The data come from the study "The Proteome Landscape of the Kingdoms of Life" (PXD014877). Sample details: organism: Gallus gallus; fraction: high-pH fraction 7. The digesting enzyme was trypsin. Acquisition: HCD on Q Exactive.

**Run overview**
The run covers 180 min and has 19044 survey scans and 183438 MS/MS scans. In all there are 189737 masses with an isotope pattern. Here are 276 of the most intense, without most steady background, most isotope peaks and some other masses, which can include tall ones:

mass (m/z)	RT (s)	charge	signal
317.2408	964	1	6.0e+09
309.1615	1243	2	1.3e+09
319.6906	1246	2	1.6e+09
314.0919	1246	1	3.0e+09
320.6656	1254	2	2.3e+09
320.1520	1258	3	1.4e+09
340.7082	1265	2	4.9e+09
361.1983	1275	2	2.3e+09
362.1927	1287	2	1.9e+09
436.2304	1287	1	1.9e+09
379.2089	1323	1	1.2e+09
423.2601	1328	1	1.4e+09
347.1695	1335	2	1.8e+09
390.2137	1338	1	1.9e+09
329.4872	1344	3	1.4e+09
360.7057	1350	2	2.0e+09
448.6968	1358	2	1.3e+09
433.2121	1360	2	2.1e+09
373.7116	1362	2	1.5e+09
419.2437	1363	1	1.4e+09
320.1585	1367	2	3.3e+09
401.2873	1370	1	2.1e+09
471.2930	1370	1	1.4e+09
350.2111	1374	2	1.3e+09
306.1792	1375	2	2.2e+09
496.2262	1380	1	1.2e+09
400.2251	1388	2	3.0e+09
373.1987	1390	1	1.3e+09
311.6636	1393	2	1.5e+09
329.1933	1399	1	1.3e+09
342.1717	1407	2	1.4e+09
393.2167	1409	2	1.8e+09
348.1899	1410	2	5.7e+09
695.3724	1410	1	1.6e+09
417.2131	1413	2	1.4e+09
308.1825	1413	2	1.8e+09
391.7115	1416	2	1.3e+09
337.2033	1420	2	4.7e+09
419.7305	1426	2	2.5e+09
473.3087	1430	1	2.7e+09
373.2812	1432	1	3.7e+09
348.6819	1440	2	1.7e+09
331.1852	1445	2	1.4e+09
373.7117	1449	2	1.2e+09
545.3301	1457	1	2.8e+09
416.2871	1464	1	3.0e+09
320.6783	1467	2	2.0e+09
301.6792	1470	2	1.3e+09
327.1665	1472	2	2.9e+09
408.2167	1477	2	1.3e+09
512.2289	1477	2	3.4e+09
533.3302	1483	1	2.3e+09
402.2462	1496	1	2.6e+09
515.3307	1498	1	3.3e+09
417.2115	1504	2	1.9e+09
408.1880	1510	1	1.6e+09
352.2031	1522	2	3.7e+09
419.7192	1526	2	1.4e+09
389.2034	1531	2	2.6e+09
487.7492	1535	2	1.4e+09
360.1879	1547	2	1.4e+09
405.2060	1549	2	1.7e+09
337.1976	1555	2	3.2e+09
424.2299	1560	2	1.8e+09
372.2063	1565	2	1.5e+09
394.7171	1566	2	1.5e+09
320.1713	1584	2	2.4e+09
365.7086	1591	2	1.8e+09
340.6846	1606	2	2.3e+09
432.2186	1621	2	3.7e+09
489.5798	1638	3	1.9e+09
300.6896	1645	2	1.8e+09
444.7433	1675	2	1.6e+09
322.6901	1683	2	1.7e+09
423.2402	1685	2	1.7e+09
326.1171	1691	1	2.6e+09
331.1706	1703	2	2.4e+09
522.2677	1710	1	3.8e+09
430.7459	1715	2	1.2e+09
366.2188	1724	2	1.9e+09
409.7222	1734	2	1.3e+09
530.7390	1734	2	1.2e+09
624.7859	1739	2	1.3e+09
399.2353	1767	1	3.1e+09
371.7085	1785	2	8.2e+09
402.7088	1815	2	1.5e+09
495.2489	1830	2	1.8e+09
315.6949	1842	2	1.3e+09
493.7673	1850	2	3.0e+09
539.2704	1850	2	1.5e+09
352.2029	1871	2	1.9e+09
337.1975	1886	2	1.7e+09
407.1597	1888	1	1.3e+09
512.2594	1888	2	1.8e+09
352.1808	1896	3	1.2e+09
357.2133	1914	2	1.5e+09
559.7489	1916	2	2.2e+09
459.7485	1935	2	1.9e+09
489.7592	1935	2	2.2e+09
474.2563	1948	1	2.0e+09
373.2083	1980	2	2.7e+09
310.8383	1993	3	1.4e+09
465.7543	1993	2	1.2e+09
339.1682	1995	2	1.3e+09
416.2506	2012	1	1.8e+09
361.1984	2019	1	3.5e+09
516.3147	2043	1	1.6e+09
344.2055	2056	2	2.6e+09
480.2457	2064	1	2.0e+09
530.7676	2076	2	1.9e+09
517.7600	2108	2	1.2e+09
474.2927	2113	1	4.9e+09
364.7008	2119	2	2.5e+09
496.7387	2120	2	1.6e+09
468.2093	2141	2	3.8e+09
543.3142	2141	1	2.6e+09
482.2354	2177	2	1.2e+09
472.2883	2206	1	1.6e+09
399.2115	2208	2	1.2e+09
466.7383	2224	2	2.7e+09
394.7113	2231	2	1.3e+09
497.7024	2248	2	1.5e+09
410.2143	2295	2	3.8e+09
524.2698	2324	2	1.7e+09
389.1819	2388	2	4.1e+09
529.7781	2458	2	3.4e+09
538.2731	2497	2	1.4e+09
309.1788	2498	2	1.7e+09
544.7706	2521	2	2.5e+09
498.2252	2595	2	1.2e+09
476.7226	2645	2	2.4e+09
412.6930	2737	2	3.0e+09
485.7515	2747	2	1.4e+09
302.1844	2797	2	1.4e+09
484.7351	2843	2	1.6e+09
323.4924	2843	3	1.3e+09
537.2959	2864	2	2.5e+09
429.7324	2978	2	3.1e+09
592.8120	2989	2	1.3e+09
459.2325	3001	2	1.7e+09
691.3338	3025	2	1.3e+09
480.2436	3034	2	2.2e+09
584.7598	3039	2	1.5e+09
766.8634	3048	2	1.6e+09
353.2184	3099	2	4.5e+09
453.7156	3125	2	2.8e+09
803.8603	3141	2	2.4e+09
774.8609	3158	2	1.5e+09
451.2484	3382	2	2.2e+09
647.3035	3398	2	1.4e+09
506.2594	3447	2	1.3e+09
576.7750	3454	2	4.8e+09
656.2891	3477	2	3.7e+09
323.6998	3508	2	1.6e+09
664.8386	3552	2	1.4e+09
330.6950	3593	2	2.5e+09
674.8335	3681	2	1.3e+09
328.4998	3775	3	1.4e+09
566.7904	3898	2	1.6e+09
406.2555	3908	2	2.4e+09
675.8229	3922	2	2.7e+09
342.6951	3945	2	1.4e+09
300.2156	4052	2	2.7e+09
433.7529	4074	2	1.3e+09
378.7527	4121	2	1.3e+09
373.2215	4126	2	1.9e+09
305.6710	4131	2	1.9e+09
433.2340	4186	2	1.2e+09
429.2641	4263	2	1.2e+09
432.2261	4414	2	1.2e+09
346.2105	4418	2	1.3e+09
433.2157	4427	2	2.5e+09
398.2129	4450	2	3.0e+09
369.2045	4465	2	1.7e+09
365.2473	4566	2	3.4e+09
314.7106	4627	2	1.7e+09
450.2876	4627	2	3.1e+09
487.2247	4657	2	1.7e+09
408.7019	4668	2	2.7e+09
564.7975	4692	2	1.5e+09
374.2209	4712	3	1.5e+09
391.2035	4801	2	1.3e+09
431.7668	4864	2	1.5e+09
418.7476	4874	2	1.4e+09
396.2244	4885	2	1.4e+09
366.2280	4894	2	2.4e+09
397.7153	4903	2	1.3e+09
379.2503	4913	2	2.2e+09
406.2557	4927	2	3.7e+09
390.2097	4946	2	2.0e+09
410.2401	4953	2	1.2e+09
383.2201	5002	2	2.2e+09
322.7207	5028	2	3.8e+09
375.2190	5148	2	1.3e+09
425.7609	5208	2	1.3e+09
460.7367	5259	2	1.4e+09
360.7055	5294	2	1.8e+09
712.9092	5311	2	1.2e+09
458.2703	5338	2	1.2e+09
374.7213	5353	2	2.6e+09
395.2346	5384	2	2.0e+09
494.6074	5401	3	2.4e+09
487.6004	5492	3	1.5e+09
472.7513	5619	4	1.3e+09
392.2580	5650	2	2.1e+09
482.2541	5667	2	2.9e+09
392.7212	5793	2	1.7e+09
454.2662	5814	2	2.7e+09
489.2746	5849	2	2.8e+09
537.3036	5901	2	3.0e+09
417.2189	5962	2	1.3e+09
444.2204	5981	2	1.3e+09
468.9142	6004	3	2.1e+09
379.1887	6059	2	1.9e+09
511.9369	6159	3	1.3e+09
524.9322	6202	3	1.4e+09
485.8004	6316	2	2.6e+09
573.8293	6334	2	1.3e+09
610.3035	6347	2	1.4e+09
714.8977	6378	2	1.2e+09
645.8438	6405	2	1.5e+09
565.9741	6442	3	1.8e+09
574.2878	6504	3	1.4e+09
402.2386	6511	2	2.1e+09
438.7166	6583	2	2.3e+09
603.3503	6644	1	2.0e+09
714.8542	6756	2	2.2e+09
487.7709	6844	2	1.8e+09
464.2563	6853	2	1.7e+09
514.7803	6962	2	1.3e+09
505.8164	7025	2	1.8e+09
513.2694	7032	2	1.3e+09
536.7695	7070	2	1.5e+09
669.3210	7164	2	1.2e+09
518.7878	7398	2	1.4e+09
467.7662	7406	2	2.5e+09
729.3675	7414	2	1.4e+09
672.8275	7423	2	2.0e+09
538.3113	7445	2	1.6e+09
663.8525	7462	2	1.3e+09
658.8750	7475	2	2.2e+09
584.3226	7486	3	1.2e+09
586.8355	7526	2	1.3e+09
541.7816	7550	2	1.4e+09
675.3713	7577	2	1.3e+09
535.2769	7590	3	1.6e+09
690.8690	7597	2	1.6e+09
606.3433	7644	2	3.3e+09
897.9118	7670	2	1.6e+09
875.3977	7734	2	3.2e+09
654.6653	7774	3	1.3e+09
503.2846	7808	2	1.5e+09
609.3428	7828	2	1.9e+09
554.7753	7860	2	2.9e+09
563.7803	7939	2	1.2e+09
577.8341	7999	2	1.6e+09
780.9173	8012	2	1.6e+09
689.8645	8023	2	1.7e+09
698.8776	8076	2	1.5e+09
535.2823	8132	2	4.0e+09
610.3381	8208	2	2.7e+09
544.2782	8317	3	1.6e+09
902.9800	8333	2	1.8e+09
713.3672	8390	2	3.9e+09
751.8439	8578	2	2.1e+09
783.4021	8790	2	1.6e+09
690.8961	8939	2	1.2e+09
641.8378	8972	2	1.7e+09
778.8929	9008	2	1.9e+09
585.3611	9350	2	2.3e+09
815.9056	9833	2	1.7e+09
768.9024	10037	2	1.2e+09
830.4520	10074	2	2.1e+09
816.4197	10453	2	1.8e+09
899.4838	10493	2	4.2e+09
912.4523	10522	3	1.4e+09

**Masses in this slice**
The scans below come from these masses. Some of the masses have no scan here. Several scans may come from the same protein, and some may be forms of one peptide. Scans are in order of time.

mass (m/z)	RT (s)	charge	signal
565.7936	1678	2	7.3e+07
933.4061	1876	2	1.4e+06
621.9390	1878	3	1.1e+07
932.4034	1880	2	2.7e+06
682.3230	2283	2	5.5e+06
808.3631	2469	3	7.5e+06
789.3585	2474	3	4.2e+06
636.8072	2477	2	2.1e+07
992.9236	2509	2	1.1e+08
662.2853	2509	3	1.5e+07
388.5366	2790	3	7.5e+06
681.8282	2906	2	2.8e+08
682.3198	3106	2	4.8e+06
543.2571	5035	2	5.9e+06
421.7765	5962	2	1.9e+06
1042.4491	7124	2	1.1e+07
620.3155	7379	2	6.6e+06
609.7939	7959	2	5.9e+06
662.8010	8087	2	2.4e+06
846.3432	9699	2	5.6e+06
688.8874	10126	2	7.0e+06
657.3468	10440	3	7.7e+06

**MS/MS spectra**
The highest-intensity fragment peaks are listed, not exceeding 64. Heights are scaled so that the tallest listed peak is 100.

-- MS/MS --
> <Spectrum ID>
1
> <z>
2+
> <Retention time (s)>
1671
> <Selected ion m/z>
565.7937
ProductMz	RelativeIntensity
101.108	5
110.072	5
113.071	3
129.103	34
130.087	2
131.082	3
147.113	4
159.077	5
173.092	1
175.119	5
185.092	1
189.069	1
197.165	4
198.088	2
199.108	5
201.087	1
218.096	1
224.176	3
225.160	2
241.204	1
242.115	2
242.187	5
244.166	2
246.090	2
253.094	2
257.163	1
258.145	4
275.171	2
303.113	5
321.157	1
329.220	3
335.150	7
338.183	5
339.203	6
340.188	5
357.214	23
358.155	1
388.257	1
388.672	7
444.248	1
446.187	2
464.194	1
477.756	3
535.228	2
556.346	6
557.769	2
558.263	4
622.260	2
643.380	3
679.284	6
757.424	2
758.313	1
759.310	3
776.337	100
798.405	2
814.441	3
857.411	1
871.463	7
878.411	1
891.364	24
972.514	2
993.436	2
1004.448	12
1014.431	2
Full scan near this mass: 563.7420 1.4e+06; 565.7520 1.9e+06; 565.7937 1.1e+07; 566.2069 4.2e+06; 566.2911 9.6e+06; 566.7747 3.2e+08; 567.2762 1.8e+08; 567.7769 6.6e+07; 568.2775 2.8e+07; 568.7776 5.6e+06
Proposed sequence: ASTGGNSPALQK
Match confidence: 90%
Interpreted peaks: 147.11 [y1] | 275.17 [y2] | 388.26 [y3] | 556.35 [y5] | 643.38 [y6] | 757.42 [y7] | 814.44 [y8] | 871.46 [y9] | 972.51 [y10] | 159.08 [b2] | 129.10 [y1-H2O] | 130.09 [y1-NH3] | 257.16 [y2-H2O] | 258.15 [y2-NH3] | 477.76 [y10-H2O++] | 242.12 [b3-H2O] | 131.08 [a2] | 101.11 [immonium K]

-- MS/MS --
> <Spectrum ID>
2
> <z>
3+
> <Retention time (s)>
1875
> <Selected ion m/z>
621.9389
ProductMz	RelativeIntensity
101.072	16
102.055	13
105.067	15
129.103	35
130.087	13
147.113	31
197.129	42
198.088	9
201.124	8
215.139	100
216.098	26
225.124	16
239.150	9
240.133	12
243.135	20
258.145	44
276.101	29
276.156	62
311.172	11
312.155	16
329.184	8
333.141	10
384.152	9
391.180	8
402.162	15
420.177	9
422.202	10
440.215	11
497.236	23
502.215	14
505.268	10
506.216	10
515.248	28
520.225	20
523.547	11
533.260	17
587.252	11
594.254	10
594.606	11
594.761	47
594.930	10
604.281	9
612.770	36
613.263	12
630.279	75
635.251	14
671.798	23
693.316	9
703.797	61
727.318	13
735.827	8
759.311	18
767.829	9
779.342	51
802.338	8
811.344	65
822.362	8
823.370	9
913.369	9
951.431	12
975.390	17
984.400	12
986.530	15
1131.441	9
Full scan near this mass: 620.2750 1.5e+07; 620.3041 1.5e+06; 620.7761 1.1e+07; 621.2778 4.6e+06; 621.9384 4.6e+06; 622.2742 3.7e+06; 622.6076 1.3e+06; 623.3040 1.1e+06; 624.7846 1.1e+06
Proposed sequence: ELSQM[+15.9949]AGRPQDDEDEK
Match confidence: 99%
Interpreted peaks: 147.11 [y1] | 276.16 [y2] | 391.18 [y3] | 520.23 [y4] | 635.25 [y5] | 975.39 [y8] | 594.76 [y10++] | 630.28 [y11++] | 703.80 [y12++] | 767.83 [y13++] | 811.34 [y14++] | 243.14 [b2] | 129.10 [y1-H2O] | 130.09 [y1-NH3] | 258.15 [y2-H2O] | 502.22 [y4-H2O] | 671.80 [y12-CH4SO++] | 735.83 [y13-CH4SO++] | 759.31 [y13-NH3++] | 779.34 [y14-CH4SO++] | 802.34 [y14-H2O++] | 225.12 [b2-H2O] | 312.16 [b3-H2O] | 440.22 [b4-H2O] | 587.25 [b5-H2O] | 102.06 [a1] | 215.14 [a2] | 198.09 [int SQ-H2O] | 201.12 [int LS] | 216.10 [int SQ] | 276.10 [int QM[+15.9949]] | 311.17 [int LSQ-H2O] | 329.18 [int LSQ] | 101.07 [immonium Q]

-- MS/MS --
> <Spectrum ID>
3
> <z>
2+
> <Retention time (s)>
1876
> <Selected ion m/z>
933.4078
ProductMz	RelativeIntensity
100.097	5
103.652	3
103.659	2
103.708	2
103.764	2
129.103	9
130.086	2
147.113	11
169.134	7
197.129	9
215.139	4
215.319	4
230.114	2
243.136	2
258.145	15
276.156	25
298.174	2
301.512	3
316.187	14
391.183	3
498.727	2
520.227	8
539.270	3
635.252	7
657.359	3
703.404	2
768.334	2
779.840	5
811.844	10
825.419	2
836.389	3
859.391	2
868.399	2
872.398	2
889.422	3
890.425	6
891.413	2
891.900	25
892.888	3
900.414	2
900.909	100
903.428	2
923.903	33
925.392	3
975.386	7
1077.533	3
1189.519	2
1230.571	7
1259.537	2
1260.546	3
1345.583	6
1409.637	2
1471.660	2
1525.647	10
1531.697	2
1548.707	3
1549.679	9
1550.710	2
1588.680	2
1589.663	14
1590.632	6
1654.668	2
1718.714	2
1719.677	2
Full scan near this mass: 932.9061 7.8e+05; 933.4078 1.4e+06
Proposed sequence: ELSQM[+15.9949]AGRPQDDEDEK as its M+2 isotope
Match confidence: 90%
Runners-up: ELSQM[+15.9949]AGRPQ[+0.9840]DDEDEK as its M+1 isotope (prob. 10%)
Deamidation and a 13C precursor both add about 1 Da.
Interpreted peaks (first sequence): 147.11 [y1] | 276.16 [y2] | 391.18 [y3] | 520.23 [y4] | 635.25 [y5] | 975.39 [y8] | 1259.54 [y11] | 243.14 [b2] | 889.42 [b8] | 129.10 [y1-H2O] | 130.09 [y1-NH3] | 258.15 [y2-H2O] | 825.42 [b8-CH4SO] | 872.40 [b8-NH3] | 1409.64 [b13-CH4SO] | 215.14 [a2] | 923.90 [p-NH3++] | 890.43 [b8 isotope] | 1260.55 [y11 isotope]

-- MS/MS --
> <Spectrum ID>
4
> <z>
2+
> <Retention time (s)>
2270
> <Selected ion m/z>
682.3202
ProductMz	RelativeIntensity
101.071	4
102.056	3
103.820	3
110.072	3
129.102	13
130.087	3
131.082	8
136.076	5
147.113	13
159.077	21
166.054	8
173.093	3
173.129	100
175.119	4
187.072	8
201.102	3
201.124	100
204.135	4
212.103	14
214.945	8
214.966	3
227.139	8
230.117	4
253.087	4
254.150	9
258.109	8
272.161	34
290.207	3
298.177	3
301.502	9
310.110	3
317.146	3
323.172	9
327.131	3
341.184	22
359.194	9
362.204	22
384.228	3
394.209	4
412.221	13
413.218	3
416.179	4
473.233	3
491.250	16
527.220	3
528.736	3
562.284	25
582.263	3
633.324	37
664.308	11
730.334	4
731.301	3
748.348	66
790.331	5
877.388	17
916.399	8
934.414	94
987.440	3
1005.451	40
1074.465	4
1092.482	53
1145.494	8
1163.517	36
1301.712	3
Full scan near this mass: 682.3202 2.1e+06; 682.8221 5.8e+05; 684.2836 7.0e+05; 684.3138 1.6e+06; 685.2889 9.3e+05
Proposed sequence: SLASAGEN[+0.9840]AAEGTGK
Match confidence: 99%
Interpreted peaks: 147.11 [y1] | 204.14 [y2] | 362.20 [y4] | 491.25 [y5] | 562.28 [y6] | 633.32 [y7] | 748.35 [y8] | 877.39 [y9] | 934.41 [y10] | 1005.45 [y11] | 1092.48 [y12] | 1163.52 [y13] | 582.26 [y13++] | 201.12 [b2] | 272.16 [b3] | 359.19 [b4] | 129.10 [y1-H2O] | 130.09 [y1-NH3] | 473.23 [y5-H2O] | 730.33 [y8-H2O] | 916.40 [y10-H2O] | 987.44 [y11-H2O] | 1074.47 [y12-H2O] | 254.15 [b3-H2O] | 341.18 [b4-H2O] | 412.22 [b5-H2O] | 173.13 [a2] | 131.08 [int AS-CO] | 159.08 [int AS] | 187.07 [int GE] | 258.11 [int AGE] | 102.06 [immonium E]

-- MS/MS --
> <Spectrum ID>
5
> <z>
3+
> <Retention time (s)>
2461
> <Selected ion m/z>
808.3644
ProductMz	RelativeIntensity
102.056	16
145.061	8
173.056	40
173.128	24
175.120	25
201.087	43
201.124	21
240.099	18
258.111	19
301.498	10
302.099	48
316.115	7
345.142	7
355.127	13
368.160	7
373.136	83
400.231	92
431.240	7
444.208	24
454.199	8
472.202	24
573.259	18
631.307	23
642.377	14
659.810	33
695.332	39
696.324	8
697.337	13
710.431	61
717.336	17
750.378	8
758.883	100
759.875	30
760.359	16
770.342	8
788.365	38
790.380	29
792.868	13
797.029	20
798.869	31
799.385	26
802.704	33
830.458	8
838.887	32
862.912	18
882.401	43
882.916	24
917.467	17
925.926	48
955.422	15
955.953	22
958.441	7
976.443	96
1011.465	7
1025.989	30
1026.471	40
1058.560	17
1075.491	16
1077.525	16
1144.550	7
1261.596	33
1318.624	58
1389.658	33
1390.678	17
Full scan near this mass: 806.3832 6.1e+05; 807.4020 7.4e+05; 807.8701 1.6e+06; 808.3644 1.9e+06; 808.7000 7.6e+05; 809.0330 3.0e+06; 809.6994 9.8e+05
Proposed sequence: GDEAVTSSTGEAGPSC[+57.0215]SSTGK[+57.0215]PQR
Match confidence: 75%
Interpreted peaks: 175.12 [y1] | 400.23 [y3] | 642.38 [y5] | 830.46 [y7] | 917.47 [y8] | 1077.53 [y9] | 1261.60 [y11] | 631.31 [y11++] | 1318.62 [y12] | 659.81 [y12++] | 1389.66 [y13] | 695.33 [y13++] | 788.37 [y15++] | 838.89 [y16++] | 882.40 [y17++] | 925.93 [y18++] | 976.44 [y19++] | 1025.99 [y20++] | 173.06 [b2] | 302.10 [b3] | 373.14 [b4] | 472.20 [b5] | 573.26 [b6] | 355.13 [b4-H2O] | 454.20 [b5-H2O] | 145.06 [a2] | 345.14 [a4] | 444.21 [a5] | 173.13 [int VT-CO] | 201.09 [int EA] | 201.12 [int VT] | 240.10 [int GEA-H2O] | 258.11 [int GEA] | 316.12 [int DEA] | 102.06 [immonium E]

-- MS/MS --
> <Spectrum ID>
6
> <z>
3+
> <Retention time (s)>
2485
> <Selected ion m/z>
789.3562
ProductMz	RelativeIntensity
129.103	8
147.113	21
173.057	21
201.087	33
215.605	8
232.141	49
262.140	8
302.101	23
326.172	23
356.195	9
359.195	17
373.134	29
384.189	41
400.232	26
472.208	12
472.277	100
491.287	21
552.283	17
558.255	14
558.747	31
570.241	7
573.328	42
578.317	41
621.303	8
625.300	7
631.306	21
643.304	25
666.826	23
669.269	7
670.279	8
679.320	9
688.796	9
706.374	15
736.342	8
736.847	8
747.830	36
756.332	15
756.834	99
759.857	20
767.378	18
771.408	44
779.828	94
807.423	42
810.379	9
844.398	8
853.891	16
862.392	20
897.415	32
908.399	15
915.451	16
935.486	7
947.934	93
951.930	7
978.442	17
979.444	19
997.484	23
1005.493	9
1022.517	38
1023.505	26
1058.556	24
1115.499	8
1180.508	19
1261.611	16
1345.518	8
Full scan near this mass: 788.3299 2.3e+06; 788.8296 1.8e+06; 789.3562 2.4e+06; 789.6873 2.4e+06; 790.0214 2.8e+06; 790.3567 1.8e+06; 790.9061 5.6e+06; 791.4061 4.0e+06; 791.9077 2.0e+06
Proposed sequence: GDEAVTSSTGEAGPSC[+57.0215]SSTGKPQR
Match confidence: 90%
Interpreted peaks: 400.23 [y3] | 1261.61 [y12] | 631.31 [y12++] | 666.83 [y13++] | 759.86 [y15++] | 810.38 [y16++] | 853.89 [y17++] | 897.42 [y18++] | 947.93 [y19++] | 997.48 [y20++] | 173.06 [b2] | 302.10 [b3] | 373.13 [b4] | 472.21 [b5] | 359.20 [int AVTS]
Further peaks fit a co-eluting peptide: APNTPASGANGDGSM[+15.9949]SQTQSGSTVK, 3+, precursor 789.36. Ions: 147.11 [y1] | 384.19 [b4] | 491.29 [y5] | 552.28 [b6] | 578.32 [y6] | 706.37 [y7] | 767.38 [b9] | 807.42 [y8] | 935.49 [y9] | 1022.52 [y10]

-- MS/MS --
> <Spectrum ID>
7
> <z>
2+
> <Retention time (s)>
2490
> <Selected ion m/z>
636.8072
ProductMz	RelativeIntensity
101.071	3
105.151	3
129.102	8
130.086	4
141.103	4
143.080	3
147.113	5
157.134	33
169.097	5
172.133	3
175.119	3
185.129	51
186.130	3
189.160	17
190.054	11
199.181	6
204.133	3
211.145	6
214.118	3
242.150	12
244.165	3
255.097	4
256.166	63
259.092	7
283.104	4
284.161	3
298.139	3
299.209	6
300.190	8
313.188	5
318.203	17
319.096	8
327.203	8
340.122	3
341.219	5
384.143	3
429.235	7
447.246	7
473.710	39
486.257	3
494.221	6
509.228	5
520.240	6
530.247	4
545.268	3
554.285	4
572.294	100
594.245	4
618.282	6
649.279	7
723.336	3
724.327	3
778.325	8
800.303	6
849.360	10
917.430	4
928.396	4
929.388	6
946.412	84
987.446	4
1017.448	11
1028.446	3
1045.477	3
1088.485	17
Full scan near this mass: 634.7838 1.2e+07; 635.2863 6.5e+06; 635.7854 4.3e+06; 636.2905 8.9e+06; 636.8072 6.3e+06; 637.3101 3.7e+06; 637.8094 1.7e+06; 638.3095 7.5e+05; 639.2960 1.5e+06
Proposed sequence: ALAAPAEENGSDK
Match confidence: 99%
Interpreted peaks: 147.11 [y1] | 520.24 [y5] | 649.28 [y6] | 778.33 [y7] | 849.36 [y8] | 946.41 [y9] | 473.71 [y9++] | 1017.45 [y10] | 509.23 [y10++] | 1088.49 [y11] | 185.13 [b2] | 256.17 [b3] | 327.20 [b4] | 129.10 [y1-H2O] | 130.09 [y1-NH3] | 928.40 [y9-H2O] | 929.39 [y9-NH3] | 157.13 [a2] | 299.21 [a4] | 141.10 [int AP-CO] | 143.08 [int AA] | 169.10 [int AP] | 259.09 [int EE] | 298.14 [int PAE] | 186.13 [b2 isotope]

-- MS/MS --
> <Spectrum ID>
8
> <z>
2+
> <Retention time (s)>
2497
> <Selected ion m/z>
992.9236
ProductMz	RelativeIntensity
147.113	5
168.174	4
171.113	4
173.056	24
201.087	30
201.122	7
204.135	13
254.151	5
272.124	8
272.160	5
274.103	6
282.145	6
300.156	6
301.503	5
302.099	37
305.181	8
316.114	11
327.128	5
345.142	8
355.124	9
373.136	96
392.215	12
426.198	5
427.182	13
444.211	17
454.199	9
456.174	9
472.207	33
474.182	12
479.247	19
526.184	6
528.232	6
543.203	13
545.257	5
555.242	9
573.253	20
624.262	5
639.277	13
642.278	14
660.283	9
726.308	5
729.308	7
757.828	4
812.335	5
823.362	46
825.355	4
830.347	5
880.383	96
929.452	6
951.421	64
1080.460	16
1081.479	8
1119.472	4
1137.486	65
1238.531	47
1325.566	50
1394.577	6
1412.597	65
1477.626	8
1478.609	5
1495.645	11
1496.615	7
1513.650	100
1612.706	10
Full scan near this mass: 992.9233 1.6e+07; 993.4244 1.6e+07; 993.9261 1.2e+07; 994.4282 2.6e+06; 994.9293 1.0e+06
Against scan 6, this peptide measures about 381.21 Da lighter. Shared peaks include that scan's b2, b3, b4 and b5. Shifted by that mass: scan 6's y12 to 880.38 (y9 here).
Proposed sequence: GDEAVTSSTGEAGPSC[+57.0215]SSTGK
Match confidence: 99%
Interpreted peaks: 147.11 [y1] | 204.14 [y2] | 305.18 [y3] | 392.22 [y4] | 479.25 [y5] | 639.28 [y6] | 726.31 [y7] | 823.36 [y8] | 880.38 [y9] | 951.42 [y10] | 1080.46 [y11] | 1137.49 [y12] | 1238.53 [y13] | 1325.57 [y14] | 1412.60 [y15] | 1513.65 [y16] | 1612.71 [y17] | 173.06 [b2] | 302.10 [b3] | 373.14 [b4] | 472.21 [b5] | 573.25 [b6] | 660.28 [b7] | 1119.47 [y12-H2O] | 1394.58 [y15-H2O] | 1495.65 [y16-H2O] | 1496.62 [y16-NH3] | 355.12 [b4-H2O] | 454.20 [b5-H2O] | 555.24 [b6-H2O] | 642.28 [b7-H2O] | 729.31 [b8-H2O] | 830.35 [b9-H2O] | 274.10 [a3] | 345.14 [a4] | 444.21 [a5] | 545.26 [a6] | 171.11 [int AV] | 201.09 [int EA] | 201.12 [int VT] | 254.15 [int AVT-H2O] | 272.16 [int AVT] | 282.15 [int EAV-H2O] | 300.16 [int EAV] | 316.11 [int DEA]

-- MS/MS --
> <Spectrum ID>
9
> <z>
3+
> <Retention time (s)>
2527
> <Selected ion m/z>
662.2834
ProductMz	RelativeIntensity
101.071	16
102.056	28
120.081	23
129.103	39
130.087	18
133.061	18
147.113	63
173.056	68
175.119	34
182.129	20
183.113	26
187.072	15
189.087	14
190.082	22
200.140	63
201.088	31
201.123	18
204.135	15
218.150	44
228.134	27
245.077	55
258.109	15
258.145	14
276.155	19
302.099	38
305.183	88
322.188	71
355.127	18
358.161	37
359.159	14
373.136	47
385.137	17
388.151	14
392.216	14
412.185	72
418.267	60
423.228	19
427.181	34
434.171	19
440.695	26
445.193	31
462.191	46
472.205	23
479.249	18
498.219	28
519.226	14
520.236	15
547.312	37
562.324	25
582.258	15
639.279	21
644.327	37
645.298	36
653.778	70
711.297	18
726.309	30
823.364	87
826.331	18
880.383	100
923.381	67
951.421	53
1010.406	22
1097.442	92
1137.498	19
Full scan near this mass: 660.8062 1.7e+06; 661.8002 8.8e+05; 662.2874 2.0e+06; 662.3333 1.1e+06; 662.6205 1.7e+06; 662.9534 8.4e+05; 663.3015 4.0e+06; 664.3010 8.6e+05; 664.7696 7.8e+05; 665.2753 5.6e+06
Same neutral mass as scan 8, at another charge. Shared peaks include that scan's y4, y5, y6, y7, y8, y9, y10 and y12.
Proposed sequence: GDEAVTSSTGEAGPSC[+57.0215]SSTGK
Match confidence: 99%
Interpreted peaks: 147.11 [y1] | 204.14 [y2] | 305.18 [y3] | 392.22 [y4] | 479.25 [y5] | 639.28 [y6] | 726.31 [y7] | 823.36 [y8] | 412.19 [y8++] | 880.38 [y9] | 440.70 [y9++] | 951.42 [y10] | 1137.50 [y12] | 173.06 [b2] | 302.10 [b3] | 373.14 [b4] | 472.21 [b5] | 129.10 [y1-H2O] | 130.09 [y1-NH3] | 355.13 [b4-H2O] | 258.11 [int GEA] | 359.16 [int TGEA] | 102.06 [immonium E]

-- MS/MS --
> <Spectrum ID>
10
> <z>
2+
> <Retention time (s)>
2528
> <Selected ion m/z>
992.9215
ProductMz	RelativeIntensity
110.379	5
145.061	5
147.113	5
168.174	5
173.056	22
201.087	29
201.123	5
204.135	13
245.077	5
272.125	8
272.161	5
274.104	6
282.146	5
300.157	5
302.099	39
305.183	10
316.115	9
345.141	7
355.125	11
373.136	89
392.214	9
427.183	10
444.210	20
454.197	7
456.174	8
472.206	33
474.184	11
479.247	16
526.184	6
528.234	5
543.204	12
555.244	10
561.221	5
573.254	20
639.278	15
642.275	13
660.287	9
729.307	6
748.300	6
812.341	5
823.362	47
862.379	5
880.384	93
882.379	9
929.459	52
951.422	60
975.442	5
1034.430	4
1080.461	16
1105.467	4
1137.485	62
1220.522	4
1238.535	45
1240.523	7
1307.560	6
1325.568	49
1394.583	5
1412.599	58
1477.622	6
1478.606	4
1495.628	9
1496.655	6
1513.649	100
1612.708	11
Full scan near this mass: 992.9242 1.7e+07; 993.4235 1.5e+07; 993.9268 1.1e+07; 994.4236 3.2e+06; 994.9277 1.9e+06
Same neutral mass as scan 9, at another charge and at about the same time. The peaks in common include that scan's y3, y4, y5, y6, y8, y9, y10 and y12.
Proposed sequence: GDEAVTSSTGEAGPSC[+57.0215]SSTGK
Match confidence: 99%
Interpreted peaks: 147.11 [y1] | 204.14 [y2] | 305.18 [y3] | 392.21 [y4] | 479.25 [y5] | 639.28 [y6] | 823.36 [y8] | 880.38 [y9] | 951.42 [y10] | 1080.46 [y11] | 1137.49 [y12] | 1238.54 [y13] | 1325.57 [y14] | 1412.60 [y15] | 1513.65 [y16] | 1612.71 [y17] | 173.06 [b2] | 302.10 [b3] | 373.14 [b4] | 472.21 [b5] | 573.25 [b6] | 660.29 [b7] | 1034.43 [b11] | 1105.47 [b12] | 862.38 [y9-H2O] | 1220.52 [y13-H2O] | 1307.56 [y14-H2O] | 1394.58 [y15-H2O] | 1495.63 [y16-H2O] | 355.13 [b4-H2O] | 454.20 [b5-H2O] | 555.24 [b6-H2O] | 642.28 [b7-H2O] | 729.31 [b8-H2O] | 145.06 [a2] | 274.10 [a3] | 345.14 [a4] | 444.21 [a5] | 201.09 [int EA] | 201.12 [int VT] | 245.08 [int DE] | 272.16 [int AVT] | 282.15 [int EAV-H2O] | 300.16 [int EAV] | 316.12 [int DEA]

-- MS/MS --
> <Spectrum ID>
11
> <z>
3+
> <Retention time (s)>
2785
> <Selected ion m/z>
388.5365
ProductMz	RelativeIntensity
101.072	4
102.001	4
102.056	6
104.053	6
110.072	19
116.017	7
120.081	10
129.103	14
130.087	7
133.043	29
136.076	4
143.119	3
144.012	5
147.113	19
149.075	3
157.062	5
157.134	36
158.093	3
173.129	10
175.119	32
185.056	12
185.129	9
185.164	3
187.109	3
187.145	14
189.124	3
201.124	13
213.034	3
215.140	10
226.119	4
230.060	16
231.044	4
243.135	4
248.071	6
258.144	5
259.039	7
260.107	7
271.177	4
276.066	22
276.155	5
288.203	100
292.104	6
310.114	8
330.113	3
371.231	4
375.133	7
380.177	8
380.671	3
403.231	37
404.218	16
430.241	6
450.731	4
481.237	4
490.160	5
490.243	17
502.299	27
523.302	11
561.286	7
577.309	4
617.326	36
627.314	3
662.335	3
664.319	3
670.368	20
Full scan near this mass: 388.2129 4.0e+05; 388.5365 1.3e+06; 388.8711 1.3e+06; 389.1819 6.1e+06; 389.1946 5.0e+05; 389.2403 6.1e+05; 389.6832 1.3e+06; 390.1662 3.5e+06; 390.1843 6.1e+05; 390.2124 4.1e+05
Proposed sequence: AIGDHFYK[+57.0215]R
Match confidence: 75%
Interpreted peaks: 175.12 [y1] | 523.30 [y3] | 670.37 [y4] | 404.22 [y5++] | 490.24 [y7++] | 185.13 [b2] | 158.09 [y1-NH3] | 481.24 [y7-H2O++] | 157.13 [a2] | 310.11 [int GDH] | 110.07 [immonium H] | 120.08 [immonium F] | 136.08 [immonium Y]

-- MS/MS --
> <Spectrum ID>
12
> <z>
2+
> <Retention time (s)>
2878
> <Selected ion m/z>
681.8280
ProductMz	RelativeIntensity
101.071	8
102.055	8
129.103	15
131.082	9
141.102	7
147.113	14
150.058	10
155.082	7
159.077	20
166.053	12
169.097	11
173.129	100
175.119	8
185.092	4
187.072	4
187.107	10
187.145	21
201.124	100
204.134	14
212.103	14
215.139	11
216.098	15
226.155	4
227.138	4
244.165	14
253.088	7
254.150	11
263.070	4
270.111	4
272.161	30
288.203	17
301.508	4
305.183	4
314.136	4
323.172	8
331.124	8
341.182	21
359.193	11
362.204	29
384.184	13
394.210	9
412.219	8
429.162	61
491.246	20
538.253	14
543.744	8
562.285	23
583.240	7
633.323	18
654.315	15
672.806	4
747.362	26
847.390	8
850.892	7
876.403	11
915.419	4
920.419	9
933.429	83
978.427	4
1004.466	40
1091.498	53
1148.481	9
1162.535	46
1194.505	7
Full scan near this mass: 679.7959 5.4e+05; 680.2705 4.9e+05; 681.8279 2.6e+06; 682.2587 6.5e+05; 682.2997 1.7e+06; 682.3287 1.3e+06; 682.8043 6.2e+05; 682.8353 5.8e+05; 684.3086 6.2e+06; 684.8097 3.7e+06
Relative to scan 4, this peptide measures about 0.98 Da lighter. Recurring here: scan 4's b3, b4, y1, y2, y4, y5, y6 and y7. Shifted by that mass: scan 4's y8 to 747.36, y9 to 876.40, y10 to 933.43, y11 to 1004.47, y12 to 1091.50.
Proposed sequence: SLASAGENAAEGTGK
Match confidence: 99%
Interpreted peaks: 147.11 [y1] | 204.13 [y2] | 305.18 [y3] | 362.20 [y4] | 491.25 [y5] | 562.29 [y6] | 633.32 [y7] | 747.36 [y8] | 876.40 [y9] | 933.43 [y10] | 1004.47 [y11] | 1091.50 [y12] | 1162.54 [y13] | 201.12 [b2] | 272.16 [b3] | 359.19 [b4] | 129.10 [y1-H2O] | 187.11 [y2-NH3] | 915.42 [y10-H2O] | 254.15 [b3-H2O] | 341.18 [b4-H2O] | 412.22 [b5-H2O] | 173.13 [a2] | 244.17 [a3] | 131.08 [int AS-CO] | 159.08 [int AS] | 187.07 [int GE] | 216.10 [int SAG] | 102.06 [immonium E]

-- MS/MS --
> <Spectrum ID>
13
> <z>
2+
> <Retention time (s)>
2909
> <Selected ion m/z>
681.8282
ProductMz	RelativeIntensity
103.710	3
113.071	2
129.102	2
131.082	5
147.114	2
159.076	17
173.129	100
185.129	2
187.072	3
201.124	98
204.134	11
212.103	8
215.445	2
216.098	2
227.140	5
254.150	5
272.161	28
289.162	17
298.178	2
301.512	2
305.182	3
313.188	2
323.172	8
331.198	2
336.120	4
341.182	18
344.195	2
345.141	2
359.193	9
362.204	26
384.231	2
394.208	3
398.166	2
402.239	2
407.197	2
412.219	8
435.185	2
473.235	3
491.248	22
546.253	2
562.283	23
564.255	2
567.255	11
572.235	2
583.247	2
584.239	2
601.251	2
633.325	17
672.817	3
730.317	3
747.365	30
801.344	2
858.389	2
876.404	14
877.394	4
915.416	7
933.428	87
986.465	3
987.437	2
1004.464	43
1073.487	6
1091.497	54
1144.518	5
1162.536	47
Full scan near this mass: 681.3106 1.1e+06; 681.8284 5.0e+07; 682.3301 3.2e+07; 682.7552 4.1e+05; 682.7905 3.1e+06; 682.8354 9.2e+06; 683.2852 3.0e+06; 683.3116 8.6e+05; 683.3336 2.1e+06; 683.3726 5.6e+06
Same precursor as scan 12. Shared peaks include scan 12's y6, y7, y8, y9, y10, y11, y12 and y13.
Proposed sequence: SLASAGENAAEGTGK
Match confidence: 99%
Interpreted peaks: 147.11 [y1] | 204.13 [y2] | 305.18 [y3] | 362.20 [y4] | 491.25 [y5] | 562.28 [y6] | 633.33 [y7] | 747.37 [y8] | 876.40 [y9] | 933.43 [y10] | 1004.46 [y11] | 1091.50 [y12] | 546.25 [y12++] | 1162.54 [y13] | 201.12 [b2] | 272.16 [b3] | 359.19 [b4] | 129.10 [y1-H2O] | 344.20 [y4-H2O] | 473.24 [y5-H2O] | 858.39 [y9-H2O] | 915.42 [y10-H2O] | 986.47 [y11-H2O] | 987.44 [y11-NH3] | 1073.49 [y12-H2O] | 1144.52 [y13-H2O] | 254.15 [b3-H2O] | 341.18 [b4-H2O] | 412.22 [b5-H2O] | 173.13 [a2] | 331.20 [a4] | 131.08 [int AS-CO] | 159.08 [int AS] | 185.13 [int LA] | 187.07 [int GE] | 216.10 [int SAG] | 345.14 [int SAGE]

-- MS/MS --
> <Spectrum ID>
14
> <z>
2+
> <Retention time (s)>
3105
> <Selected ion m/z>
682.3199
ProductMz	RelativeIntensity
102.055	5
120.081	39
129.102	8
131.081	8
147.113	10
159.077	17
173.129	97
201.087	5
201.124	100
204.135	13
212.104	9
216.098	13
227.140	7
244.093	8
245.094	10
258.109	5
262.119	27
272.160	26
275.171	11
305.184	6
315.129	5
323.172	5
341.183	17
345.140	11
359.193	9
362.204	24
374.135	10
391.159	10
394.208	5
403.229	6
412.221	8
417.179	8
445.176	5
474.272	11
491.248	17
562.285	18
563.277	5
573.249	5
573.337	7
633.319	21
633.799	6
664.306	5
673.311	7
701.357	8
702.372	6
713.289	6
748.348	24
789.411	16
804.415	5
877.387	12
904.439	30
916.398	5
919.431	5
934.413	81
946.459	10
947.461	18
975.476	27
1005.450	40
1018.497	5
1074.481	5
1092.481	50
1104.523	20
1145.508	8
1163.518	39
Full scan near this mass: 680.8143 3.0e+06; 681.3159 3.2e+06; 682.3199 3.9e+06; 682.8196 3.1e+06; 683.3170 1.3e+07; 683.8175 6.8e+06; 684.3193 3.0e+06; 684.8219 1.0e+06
Same precursor as scan 4, but 14 min later. Recurring here: scan 4's y6, y7, y8, y9, y10, y11, y12 and y13.
Proposed sequence: SLASAGEN[+0.9840]AAEGTGK
Match confidence: 99%
Interpreted peaks: 147.11 [y1] | 204.14 [y2] | 305.18 [y3] | 362.20 [y4] | 491.25 [y5] | 562.29 [y6] | 633.32 [y7] | 748.35 [y8] | 877.39 [y9] | 934.41 [y10] | 1005.45 [y11] | 1092.48 [y12] | 1163.52 [y13] | 201.12 [b2] | 272.16 [b3] | 359.19 [b4] | 129.10 [y1-H2O] | 916.40 [y10-H2O] | 1074.48 [y12-H2O] | 1145.51 [y13-H2O] | 341.18 [b4-H2O] | 412.22 [b5-H2O] | 173.13 [a2] | 673.31 [p-H2O++] | 131.08 [int AS-CO] | 159.08 [int AS] | 201.09 [int AE] | 216.10 [int SAG] | 258.11 [int AGE] | 345.14 [int SAGE] | 102.06 [immonium E]

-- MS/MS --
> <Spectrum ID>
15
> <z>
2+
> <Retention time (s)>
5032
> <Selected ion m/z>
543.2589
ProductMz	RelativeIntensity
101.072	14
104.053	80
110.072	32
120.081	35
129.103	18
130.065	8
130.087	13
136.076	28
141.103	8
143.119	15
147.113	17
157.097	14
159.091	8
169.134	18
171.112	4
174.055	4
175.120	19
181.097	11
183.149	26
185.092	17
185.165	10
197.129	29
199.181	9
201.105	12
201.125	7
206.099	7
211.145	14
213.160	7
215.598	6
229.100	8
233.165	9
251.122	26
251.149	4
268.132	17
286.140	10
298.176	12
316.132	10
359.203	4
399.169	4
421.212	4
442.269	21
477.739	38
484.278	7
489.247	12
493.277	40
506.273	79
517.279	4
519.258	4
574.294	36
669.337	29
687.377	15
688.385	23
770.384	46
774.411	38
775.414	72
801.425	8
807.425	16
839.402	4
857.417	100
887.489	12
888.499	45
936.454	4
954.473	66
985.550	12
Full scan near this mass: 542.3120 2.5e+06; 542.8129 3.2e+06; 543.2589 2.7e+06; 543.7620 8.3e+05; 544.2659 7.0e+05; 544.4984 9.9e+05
Proposed sequence: MPSTYPSFR
Match confidence: 99%
Interpreted peaks: 175.12 [y1] | 506.27 [y4] | 669.34 [y5] | 770.38 [y6] | 857.42 [y7] | 954.47 [y8] | 477.74 [y8++] | 229.10 [b2] | 316.13 [b3] | 489.25 [y4-NH3] | 839.40 [y7-H2O] | 936.45 [y8-H2O] | 399.17 [b4-H2O] | 201.11 [a2] | 157.10 [int PS-CO] | 185.09 [int PS] | 286.14 [int PST] | 104.05 [immonium M] | 120.08 [immonium F] | 136.08 [immonium Y]

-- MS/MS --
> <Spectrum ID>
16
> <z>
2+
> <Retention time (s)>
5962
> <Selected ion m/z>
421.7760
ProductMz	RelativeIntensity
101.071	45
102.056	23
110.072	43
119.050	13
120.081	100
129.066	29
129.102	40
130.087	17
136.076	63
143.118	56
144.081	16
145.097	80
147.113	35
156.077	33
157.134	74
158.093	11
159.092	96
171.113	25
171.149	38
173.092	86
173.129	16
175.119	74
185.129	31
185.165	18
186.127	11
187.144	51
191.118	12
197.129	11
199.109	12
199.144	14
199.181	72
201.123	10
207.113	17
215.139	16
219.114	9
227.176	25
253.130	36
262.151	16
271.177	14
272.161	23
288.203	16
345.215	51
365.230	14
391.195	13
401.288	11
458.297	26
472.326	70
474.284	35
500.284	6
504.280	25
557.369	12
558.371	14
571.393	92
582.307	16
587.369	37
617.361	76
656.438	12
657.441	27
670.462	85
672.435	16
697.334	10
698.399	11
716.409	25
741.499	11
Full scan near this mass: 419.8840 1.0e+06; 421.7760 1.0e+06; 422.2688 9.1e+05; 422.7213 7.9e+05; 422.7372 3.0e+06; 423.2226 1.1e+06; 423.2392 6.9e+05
Proposed sequence: TAVVALIR
Match confidence: 99%
Interpreted peaks: 175.12 [y1] | 288.20 [y2] | 401.29 [y3] | 472.33 [y4] | 571.39 [y5] | 670.46 [y6] | 741.50 [y7] | 173.09 [b2] | 272.16 [b3] | 158.09 [y1-NH3] | 271.18 [y2-NH3] | 145.10 [a2]

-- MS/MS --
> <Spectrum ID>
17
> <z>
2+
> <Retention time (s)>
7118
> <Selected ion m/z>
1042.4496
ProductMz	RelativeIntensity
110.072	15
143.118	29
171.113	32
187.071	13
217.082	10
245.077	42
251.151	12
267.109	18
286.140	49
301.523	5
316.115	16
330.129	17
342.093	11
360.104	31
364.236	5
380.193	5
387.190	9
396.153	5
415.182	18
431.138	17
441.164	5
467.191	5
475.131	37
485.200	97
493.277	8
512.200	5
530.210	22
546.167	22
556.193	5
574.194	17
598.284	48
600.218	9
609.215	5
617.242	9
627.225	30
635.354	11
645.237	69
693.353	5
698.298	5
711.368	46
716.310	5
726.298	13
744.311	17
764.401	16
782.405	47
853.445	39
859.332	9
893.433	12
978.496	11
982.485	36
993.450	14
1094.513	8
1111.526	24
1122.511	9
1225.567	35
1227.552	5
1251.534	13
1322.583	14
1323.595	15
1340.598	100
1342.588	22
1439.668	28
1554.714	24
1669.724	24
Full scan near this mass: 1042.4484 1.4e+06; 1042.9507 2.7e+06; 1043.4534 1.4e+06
Proposed sequence: VADEDDVDNEEAALLHEEA
Match confidence: 99%
Interpreted peaks: 485.20 [y4] | 598.28 [y5] | 711.37 [y6] | 782.41 [y7] | 853.45 [y8] | 982.49 [y9] | 1111.53 [y10] | 1225.57 [y11] | 1340.60 [y12] | 1439.67 [y13] | 1669.72 [y15] | 171.11 [b2] | 286.14 [b3] | 415.18 [b4] | 530.21 [b5] | 645.24 [b6] | 744.31 [b7] | 859.33 [b8] | 330.13 [y3-H2O] | 467.19 [y4-H2O] | 693.35 [y6-H2O] | 764.40 [y7-H2O] | 1322.58 [y12-H2O] | 512.20 [b5-H2O] | 627.23 [b6-H2O] | 726.30 [b7-H2O] | 143.12 [a2] | 387.19 [a4] | 617.24 [a6] | 716.31 [a7] | 187.07 [int AD] | 217.08 [int DE-CO] | 245.08 [int DE] | 251.15 [int LH] | 267.11 [int HE] | 316.12 [int ADE] | 342.09 [int DED-H2O] | 360.10 [int DED] | 364.24 [int LLH] | 380.19 [int LHE] | 396.15 [int HEE] | 431.14 [int ADED] | 475.13 [int DEDD] | 493.28 [int LLHE] | 110.07 [immonium H] | 1323.60 [y12-H2O isotope]

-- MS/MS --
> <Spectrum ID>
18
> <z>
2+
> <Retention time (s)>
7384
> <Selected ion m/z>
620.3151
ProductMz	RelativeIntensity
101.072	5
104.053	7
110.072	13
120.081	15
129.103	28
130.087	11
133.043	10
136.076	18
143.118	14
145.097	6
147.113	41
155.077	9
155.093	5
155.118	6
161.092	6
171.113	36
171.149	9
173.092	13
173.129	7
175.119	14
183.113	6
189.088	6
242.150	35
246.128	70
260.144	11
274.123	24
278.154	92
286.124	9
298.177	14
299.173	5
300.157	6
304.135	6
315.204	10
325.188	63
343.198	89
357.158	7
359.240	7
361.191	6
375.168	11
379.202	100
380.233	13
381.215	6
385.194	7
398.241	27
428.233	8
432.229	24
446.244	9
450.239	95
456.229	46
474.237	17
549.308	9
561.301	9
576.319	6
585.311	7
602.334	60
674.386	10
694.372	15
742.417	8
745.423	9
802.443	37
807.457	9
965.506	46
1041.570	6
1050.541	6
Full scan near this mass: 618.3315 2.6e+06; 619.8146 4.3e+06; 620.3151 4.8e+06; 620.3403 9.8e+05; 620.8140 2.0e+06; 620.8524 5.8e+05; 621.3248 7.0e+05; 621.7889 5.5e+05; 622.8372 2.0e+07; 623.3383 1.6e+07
Proposed sequence: C[+57.0215]LYGALSDAIR as its M+1 isotope
Match confidence: 95%
Interpreted peaks: 175.12 [y1] | 359.24 [y3] | 561.30 [y5] | 674.39 [y6] | 745.42 [y7] | 802.44 [y8] | 965.51 [y9] | 274.12 [b2] | 133.04 [a1] | 246.13 [a2] | 136.08 [immonium Y]

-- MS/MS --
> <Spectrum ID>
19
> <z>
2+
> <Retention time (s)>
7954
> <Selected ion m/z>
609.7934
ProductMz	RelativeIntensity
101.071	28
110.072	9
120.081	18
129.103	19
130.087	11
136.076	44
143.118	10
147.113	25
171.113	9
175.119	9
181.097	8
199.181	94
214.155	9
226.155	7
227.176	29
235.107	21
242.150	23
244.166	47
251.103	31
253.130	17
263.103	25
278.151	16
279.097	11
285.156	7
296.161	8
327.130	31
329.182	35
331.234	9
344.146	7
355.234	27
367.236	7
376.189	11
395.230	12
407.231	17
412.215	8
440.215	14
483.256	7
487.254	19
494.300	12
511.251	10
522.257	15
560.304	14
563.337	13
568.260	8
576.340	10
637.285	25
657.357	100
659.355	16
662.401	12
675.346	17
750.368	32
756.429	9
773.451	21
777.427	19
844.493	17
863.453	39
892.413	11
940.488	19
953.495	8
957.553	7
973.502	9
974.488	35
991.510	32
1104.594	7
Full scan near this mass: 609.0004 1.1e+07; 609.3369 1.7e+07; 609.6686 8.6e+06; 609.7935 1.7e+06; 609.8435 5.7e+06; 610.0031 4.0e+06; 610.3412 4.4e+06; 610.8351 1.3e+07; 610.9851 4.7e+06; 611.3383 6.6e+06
Proposed sequence: DYYDVFLQR
Match confidence: 85%
Interpreted peaks: 175.12 [y1] | 563.34 [y4] | 662.40 [y5] | 777.43 [y6] | 940.49 [y7] | 279.10 [b2] | 251.10 [a2] | 101.07 [immonium Q] | 120.08 [immonium F] | 136.08 [immonium Y]

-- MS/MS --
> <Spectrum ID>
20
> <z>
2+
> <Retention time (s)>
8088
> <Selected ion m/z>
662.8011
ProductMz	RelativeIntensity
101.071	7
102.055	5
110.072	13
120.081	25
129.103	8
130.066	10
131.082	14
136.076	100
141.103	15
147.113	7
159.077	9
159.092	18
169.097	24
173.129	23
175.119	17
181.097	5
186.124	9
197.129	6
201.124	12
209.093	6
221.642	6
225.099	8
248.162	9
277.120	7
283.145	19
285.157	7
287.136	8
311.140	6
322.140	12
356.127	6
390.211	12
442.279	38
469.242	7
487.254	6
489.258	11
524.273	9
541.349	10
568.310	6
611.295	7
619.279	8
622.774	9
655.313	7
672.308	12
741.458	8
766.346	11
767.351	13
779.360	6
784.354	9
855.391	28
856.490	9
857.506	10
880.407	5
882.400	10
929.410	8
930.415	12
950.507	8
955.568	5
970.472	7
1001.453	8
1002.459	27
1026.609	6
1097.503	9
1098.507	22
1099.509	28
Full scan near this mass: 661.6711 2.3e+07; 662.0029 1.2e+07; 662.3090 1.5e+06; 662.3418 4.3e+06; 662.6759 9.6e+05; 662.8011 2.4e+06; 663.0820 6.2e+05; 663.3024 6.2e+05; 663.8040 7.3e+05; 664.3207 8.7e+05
Proposed sequence: SAYFAEMFETK as its M+1 isotope
Match confidence: 99%
Interpreted peaks: 147.11 [y1] | 248.16 [y2] | 524.27 [y4] | 655.31 [y5] | 784.35 [y6] | 855.39 [y7] | 1002.46 [y8] | 159.08 [b2] | 322.14 [b3] | 129.10 [y1-H2O] | 766.35 [y6-H2O] | 131.08 [a2] | 102.06 [immonium E] | 120.08 [immonium F] | 136.08 [immonium Y] | 767.35 [y6-H2O isotope]

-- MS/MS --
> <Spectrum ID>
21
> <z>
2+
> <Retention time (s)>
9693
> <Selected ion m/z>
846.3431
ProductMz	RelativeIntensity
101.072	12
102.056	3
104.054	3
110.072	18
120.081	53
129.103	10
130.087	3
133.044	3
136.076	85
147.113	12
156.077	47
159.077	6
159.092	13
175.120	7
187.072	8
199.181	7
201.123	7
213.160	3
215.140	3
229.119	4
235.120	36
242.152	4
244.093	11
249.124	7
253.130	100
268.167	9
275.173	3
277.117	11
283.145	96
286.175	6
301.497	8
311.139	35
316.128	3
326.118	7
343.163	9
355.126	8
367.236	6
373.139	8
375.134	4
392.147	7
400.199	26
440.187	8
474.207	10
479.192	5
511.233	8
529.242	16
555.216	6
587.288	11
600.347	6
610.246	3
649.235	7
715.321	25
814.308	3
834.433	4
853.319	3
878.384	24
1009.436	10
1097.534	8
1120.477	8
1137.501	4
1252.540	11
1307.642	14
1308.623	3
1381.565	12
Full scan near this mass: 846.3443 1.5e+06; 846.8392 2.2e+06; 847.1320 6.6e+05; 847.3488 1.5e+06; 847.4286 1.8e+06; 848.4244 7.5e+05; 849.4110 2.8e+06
Proposed sequence: YFEDQMYWEFPH
Match confidence: 99%
Interpreted peaks: 156.08 [y1] | 253.13 [y2] | 400.20 [y3] | 529.24 [y4] | 715.32 [y5] | 878.38 [y6] | 1381.57 [y10] | 311.14 [b2] | 440.19 [b3] | 555.22 [b4] | 814.31 [b6] | 235.12 [y2-H2O] | 511.23 [y4-H2O] | 283.15 [a2] | 244.09 [int DQ] | 249.12 [int FE-CO] | 277.12 [int FE] | 316.13 [int WE] | 355.13 [int EDQ-H2O] | 373.14 [int EDQ] | 375.13 [int DQM] | 392.15 [int FED] | 479.19 [int YWE] | 101.07 [immonium Q] | 102.06 [immonium E] | 104.05 [immonium M] | 110.07 [immonium H] | 120.08 [immonium F] | 136.08 [immonium Y] | 159.09 [immonium W]

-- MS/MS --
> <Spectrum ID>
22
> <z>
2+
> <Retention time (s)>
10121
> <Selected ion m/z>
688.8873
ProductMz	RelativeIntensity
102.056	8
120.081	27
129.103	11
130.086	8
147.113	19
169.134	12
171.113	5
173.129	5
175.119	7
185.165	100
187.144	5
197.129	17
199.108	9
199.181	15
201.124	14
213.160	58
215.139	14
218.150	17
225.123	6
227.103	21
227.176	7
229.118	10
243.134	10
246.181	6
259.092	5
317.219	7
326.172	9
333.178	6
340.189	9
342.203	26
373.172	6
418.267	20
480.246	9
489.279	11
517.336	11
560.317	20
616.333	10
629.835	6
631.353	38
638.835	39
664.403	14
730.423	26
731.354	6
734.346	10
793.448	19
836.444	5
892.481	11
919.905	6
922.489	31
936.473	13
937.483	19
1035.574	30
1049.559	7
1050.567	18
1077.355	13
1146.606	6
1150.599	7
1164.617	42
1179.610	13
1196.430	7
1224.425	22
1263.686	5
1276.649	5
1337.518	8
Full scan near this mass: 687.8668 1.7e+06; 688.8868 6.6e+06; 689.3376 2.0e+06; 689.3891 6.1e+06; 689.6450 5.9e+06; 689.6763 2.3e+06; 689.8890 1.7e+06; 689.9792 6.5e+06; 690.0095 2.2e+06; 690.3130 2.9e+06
Proposed sequence: LVELEEFVTAVK
Match confidence: 99%
Interpreted peaks: 147.11 [y1] | 246.18 [y2] | 317.22 [y3] | 418.27 [y4] | 517.34 [y5] | 664.40 [y6] | 793.45 [y7] | 922.49 [y8] | 1035.57 [y9] | 1164.62 [y10] | 1263.69 [y11] | 213.16 [b2] | 342.20 [b3] | 129.10 [y1-H2O] | 130.09 [y1-NH3] | 1146.61 [y10-H2O] | 185.17 [a2] | 171.11 [int AV] | 173.13 [int VT-CO] | 201.12 [int VT] | 215.14 [int EL-CO] | 225.12 [int EL-H2O] | 229.12 [int VE] | 243.13 [int EL] | 259.09 [int EE] | 102.06 [immonium E] | 120.08 [immonium F]
Further peaks fit a co-eluting peptide: DDDSNFHMDFIVAASNLR, 3+, precursor 689.65. Ions: 175.12 [y1] | 489.28 [y4] | 560.32 [y5] | 631.35 [y6] | 730.42 [y7] | 1077.36 [b9] | 1224.43 [b10] | 1337.52 [b11]

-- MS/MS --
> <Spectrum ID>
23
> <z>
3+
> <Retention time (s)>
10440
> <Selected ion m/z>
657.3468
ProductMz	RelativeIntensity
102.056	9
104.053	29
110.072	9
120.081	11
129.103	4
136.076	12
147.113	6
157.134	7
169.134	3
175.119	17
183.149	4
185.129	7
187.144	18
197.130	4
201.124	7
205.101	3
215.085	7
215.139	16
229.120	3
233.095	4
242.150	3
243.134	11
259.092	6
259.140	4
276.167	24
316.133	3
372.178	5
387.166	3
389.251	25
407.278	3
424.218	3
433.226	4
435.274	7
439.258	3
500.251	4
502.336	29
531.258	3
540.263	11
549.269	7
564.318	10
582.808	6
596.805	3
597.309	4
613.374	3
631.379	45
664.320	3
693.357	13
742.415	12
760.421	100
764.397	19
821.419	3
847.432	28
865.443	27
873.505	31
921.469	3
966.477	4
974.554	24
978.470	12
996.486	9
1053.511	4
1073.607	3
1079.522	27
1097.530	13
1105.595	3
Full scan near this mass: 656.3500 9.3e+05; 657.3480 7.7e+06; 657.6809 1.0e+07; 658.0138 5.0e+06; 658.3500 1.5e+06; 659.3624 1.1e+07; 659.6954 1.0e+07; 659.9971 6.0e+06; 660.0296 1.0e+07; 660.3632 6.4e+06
Proposed sequence: ALLHEEATMTIEELLTR
Match confidence: 99%
Interpreted peaks: 175.12 [y1] | 276.17 [y2] | 389.25 [y3] | 502.34 [y4] | 631.38 [y5] | 760.42 [y6] | 873.51 [y7] | 974.55 [y8] | 1105.60 [y9] | 185.13 [b2] | 435.27 [b4] | 564.32 [b5] | 693.36 [b6] | 764.40 [b7] | 865.44 [b8] | 433.23 [b8++] | 996.49 [b9] | 1097.53 [b10] | 549.27 [b10++] | 259.14 [y2-NH3] | 613.37 [y5-H2O] | 742.42 [y6-H2O] | 847.43 [b8-H2O] | 424.22 [b8-H2O++] | 978.47 [b9-H2O] | 1079.52 [b10-H2O] | 540.26 [b10-H2O++] | 596.81 [b11-H2O++] | 157.13 [a2] | 407.28 [a4] | 187.14 [int TI-CO] | 197.13 [int TI-H2O] | 205.10 [int TM-CO] | 215.09 [int TM-H2O] | 215.14 [int TI] | 233.10 [int TM] | 243.13 [int IE] | 259.09 [int EE] | 372.18 [int IEE] | 102.06 [immonium E] | 104.05 [immonium M] | 110.07 [immonium H] | 597.31 [b11-H2O++ isotope]

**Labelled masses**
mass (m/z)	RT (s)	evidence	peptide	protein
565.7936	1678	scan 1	ASTGGNSPALQK	PPM1G
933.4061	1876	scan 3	ELSQM[+15.9949]AGRPQDDEDEK as its M+2 isotope	PPM1G
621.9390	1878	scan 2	ELSQM[+15.9949]AGRPQDDEDEK	PPM1G
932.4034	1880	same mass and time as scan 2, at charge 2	ELSQM[+15.9949]AGRPQDDEDEK	PPM1G
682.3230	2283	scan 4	SLASAGEN[+0.9840]AAEGTGK	PPM1G
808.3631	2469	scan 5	GDEAVTSSTGEAGPSC[+57.0215]SSTGK[+57.0215]PQR (uncertain)	PPM1G, if the peptide is right
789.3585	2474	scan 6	GDEAVTSSTGEAGPSC[+57.0215]SSTGKPQR	PPM1G
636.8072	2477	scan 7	ALAAPAEENGSDK	PPM1G
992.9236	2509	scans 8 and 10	GDEAVTSSTGEAGPSC[+57.0215]SSTGK	PPM1G
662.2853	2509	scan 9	GDEAVTSSTGEAGPSC[+57.0215]SSTGK	PPM1G
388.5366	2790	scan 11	AIGDHFYK[+57.0215]R (uncertain)	PPM1G, if the peptide is right
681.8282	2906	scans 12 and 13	SLASAGENAAEGTGK	PPM1G
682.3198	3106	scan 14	SLASAGEN[+0.9840]AAEGTGK	PPM1G
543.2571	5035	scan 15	MPSTYPSFR	RHCE
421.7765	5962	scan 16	TAVVALIR	PPM1G
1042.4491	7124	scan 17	VADEDDVDNEEAALLHEEA	PPM1G
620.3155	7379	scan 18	C[+57.0215]LYGALSDAIR as its M+1 isotope	ABTB1
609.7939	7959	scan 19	DYYDVFLQR	ABTB1
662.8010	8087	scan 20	SAYFAEMFETK as its M+1 isotope	ABTB1
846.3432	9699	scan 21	YFEDQMYWEFPH	RHCE
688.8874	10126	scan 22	LVELEEFVTAVK	ABTB1
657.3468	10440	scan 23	ALLHEEATMTIEELLTR	PPM1G

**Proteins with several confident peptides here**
- Scans 1, 2, 3, 4, 6, 7, 8, 9, 10, 12, 13, 14, 16, 17 and 23: 9 peptides of protein-serine/threonine phosphatase (PPM1G, A0A8V0Y864). These scans cover residues 88-103, 106-134, 147-161, 203-214, 220-243, 322-329 and 518-530 of its 536 residues. Scans 5 and 11 may belong here too.
- Scans 15 and 21: 2 peptides of Rh blood group CcEe antigens (RHCE, A0A8V0YUX3). These scans cover residues 1-9 and 382-393 of its 398 residues.
- Scans 18, 19, 20 and 22: 4 peptides of Ankyrin repeat and BTB/POZ domain-containing protein 1 (ABTB1, F1N9Z2). These scans cover residues 72-82, 99-107, 137-147 and 410-421 of its 477 residues.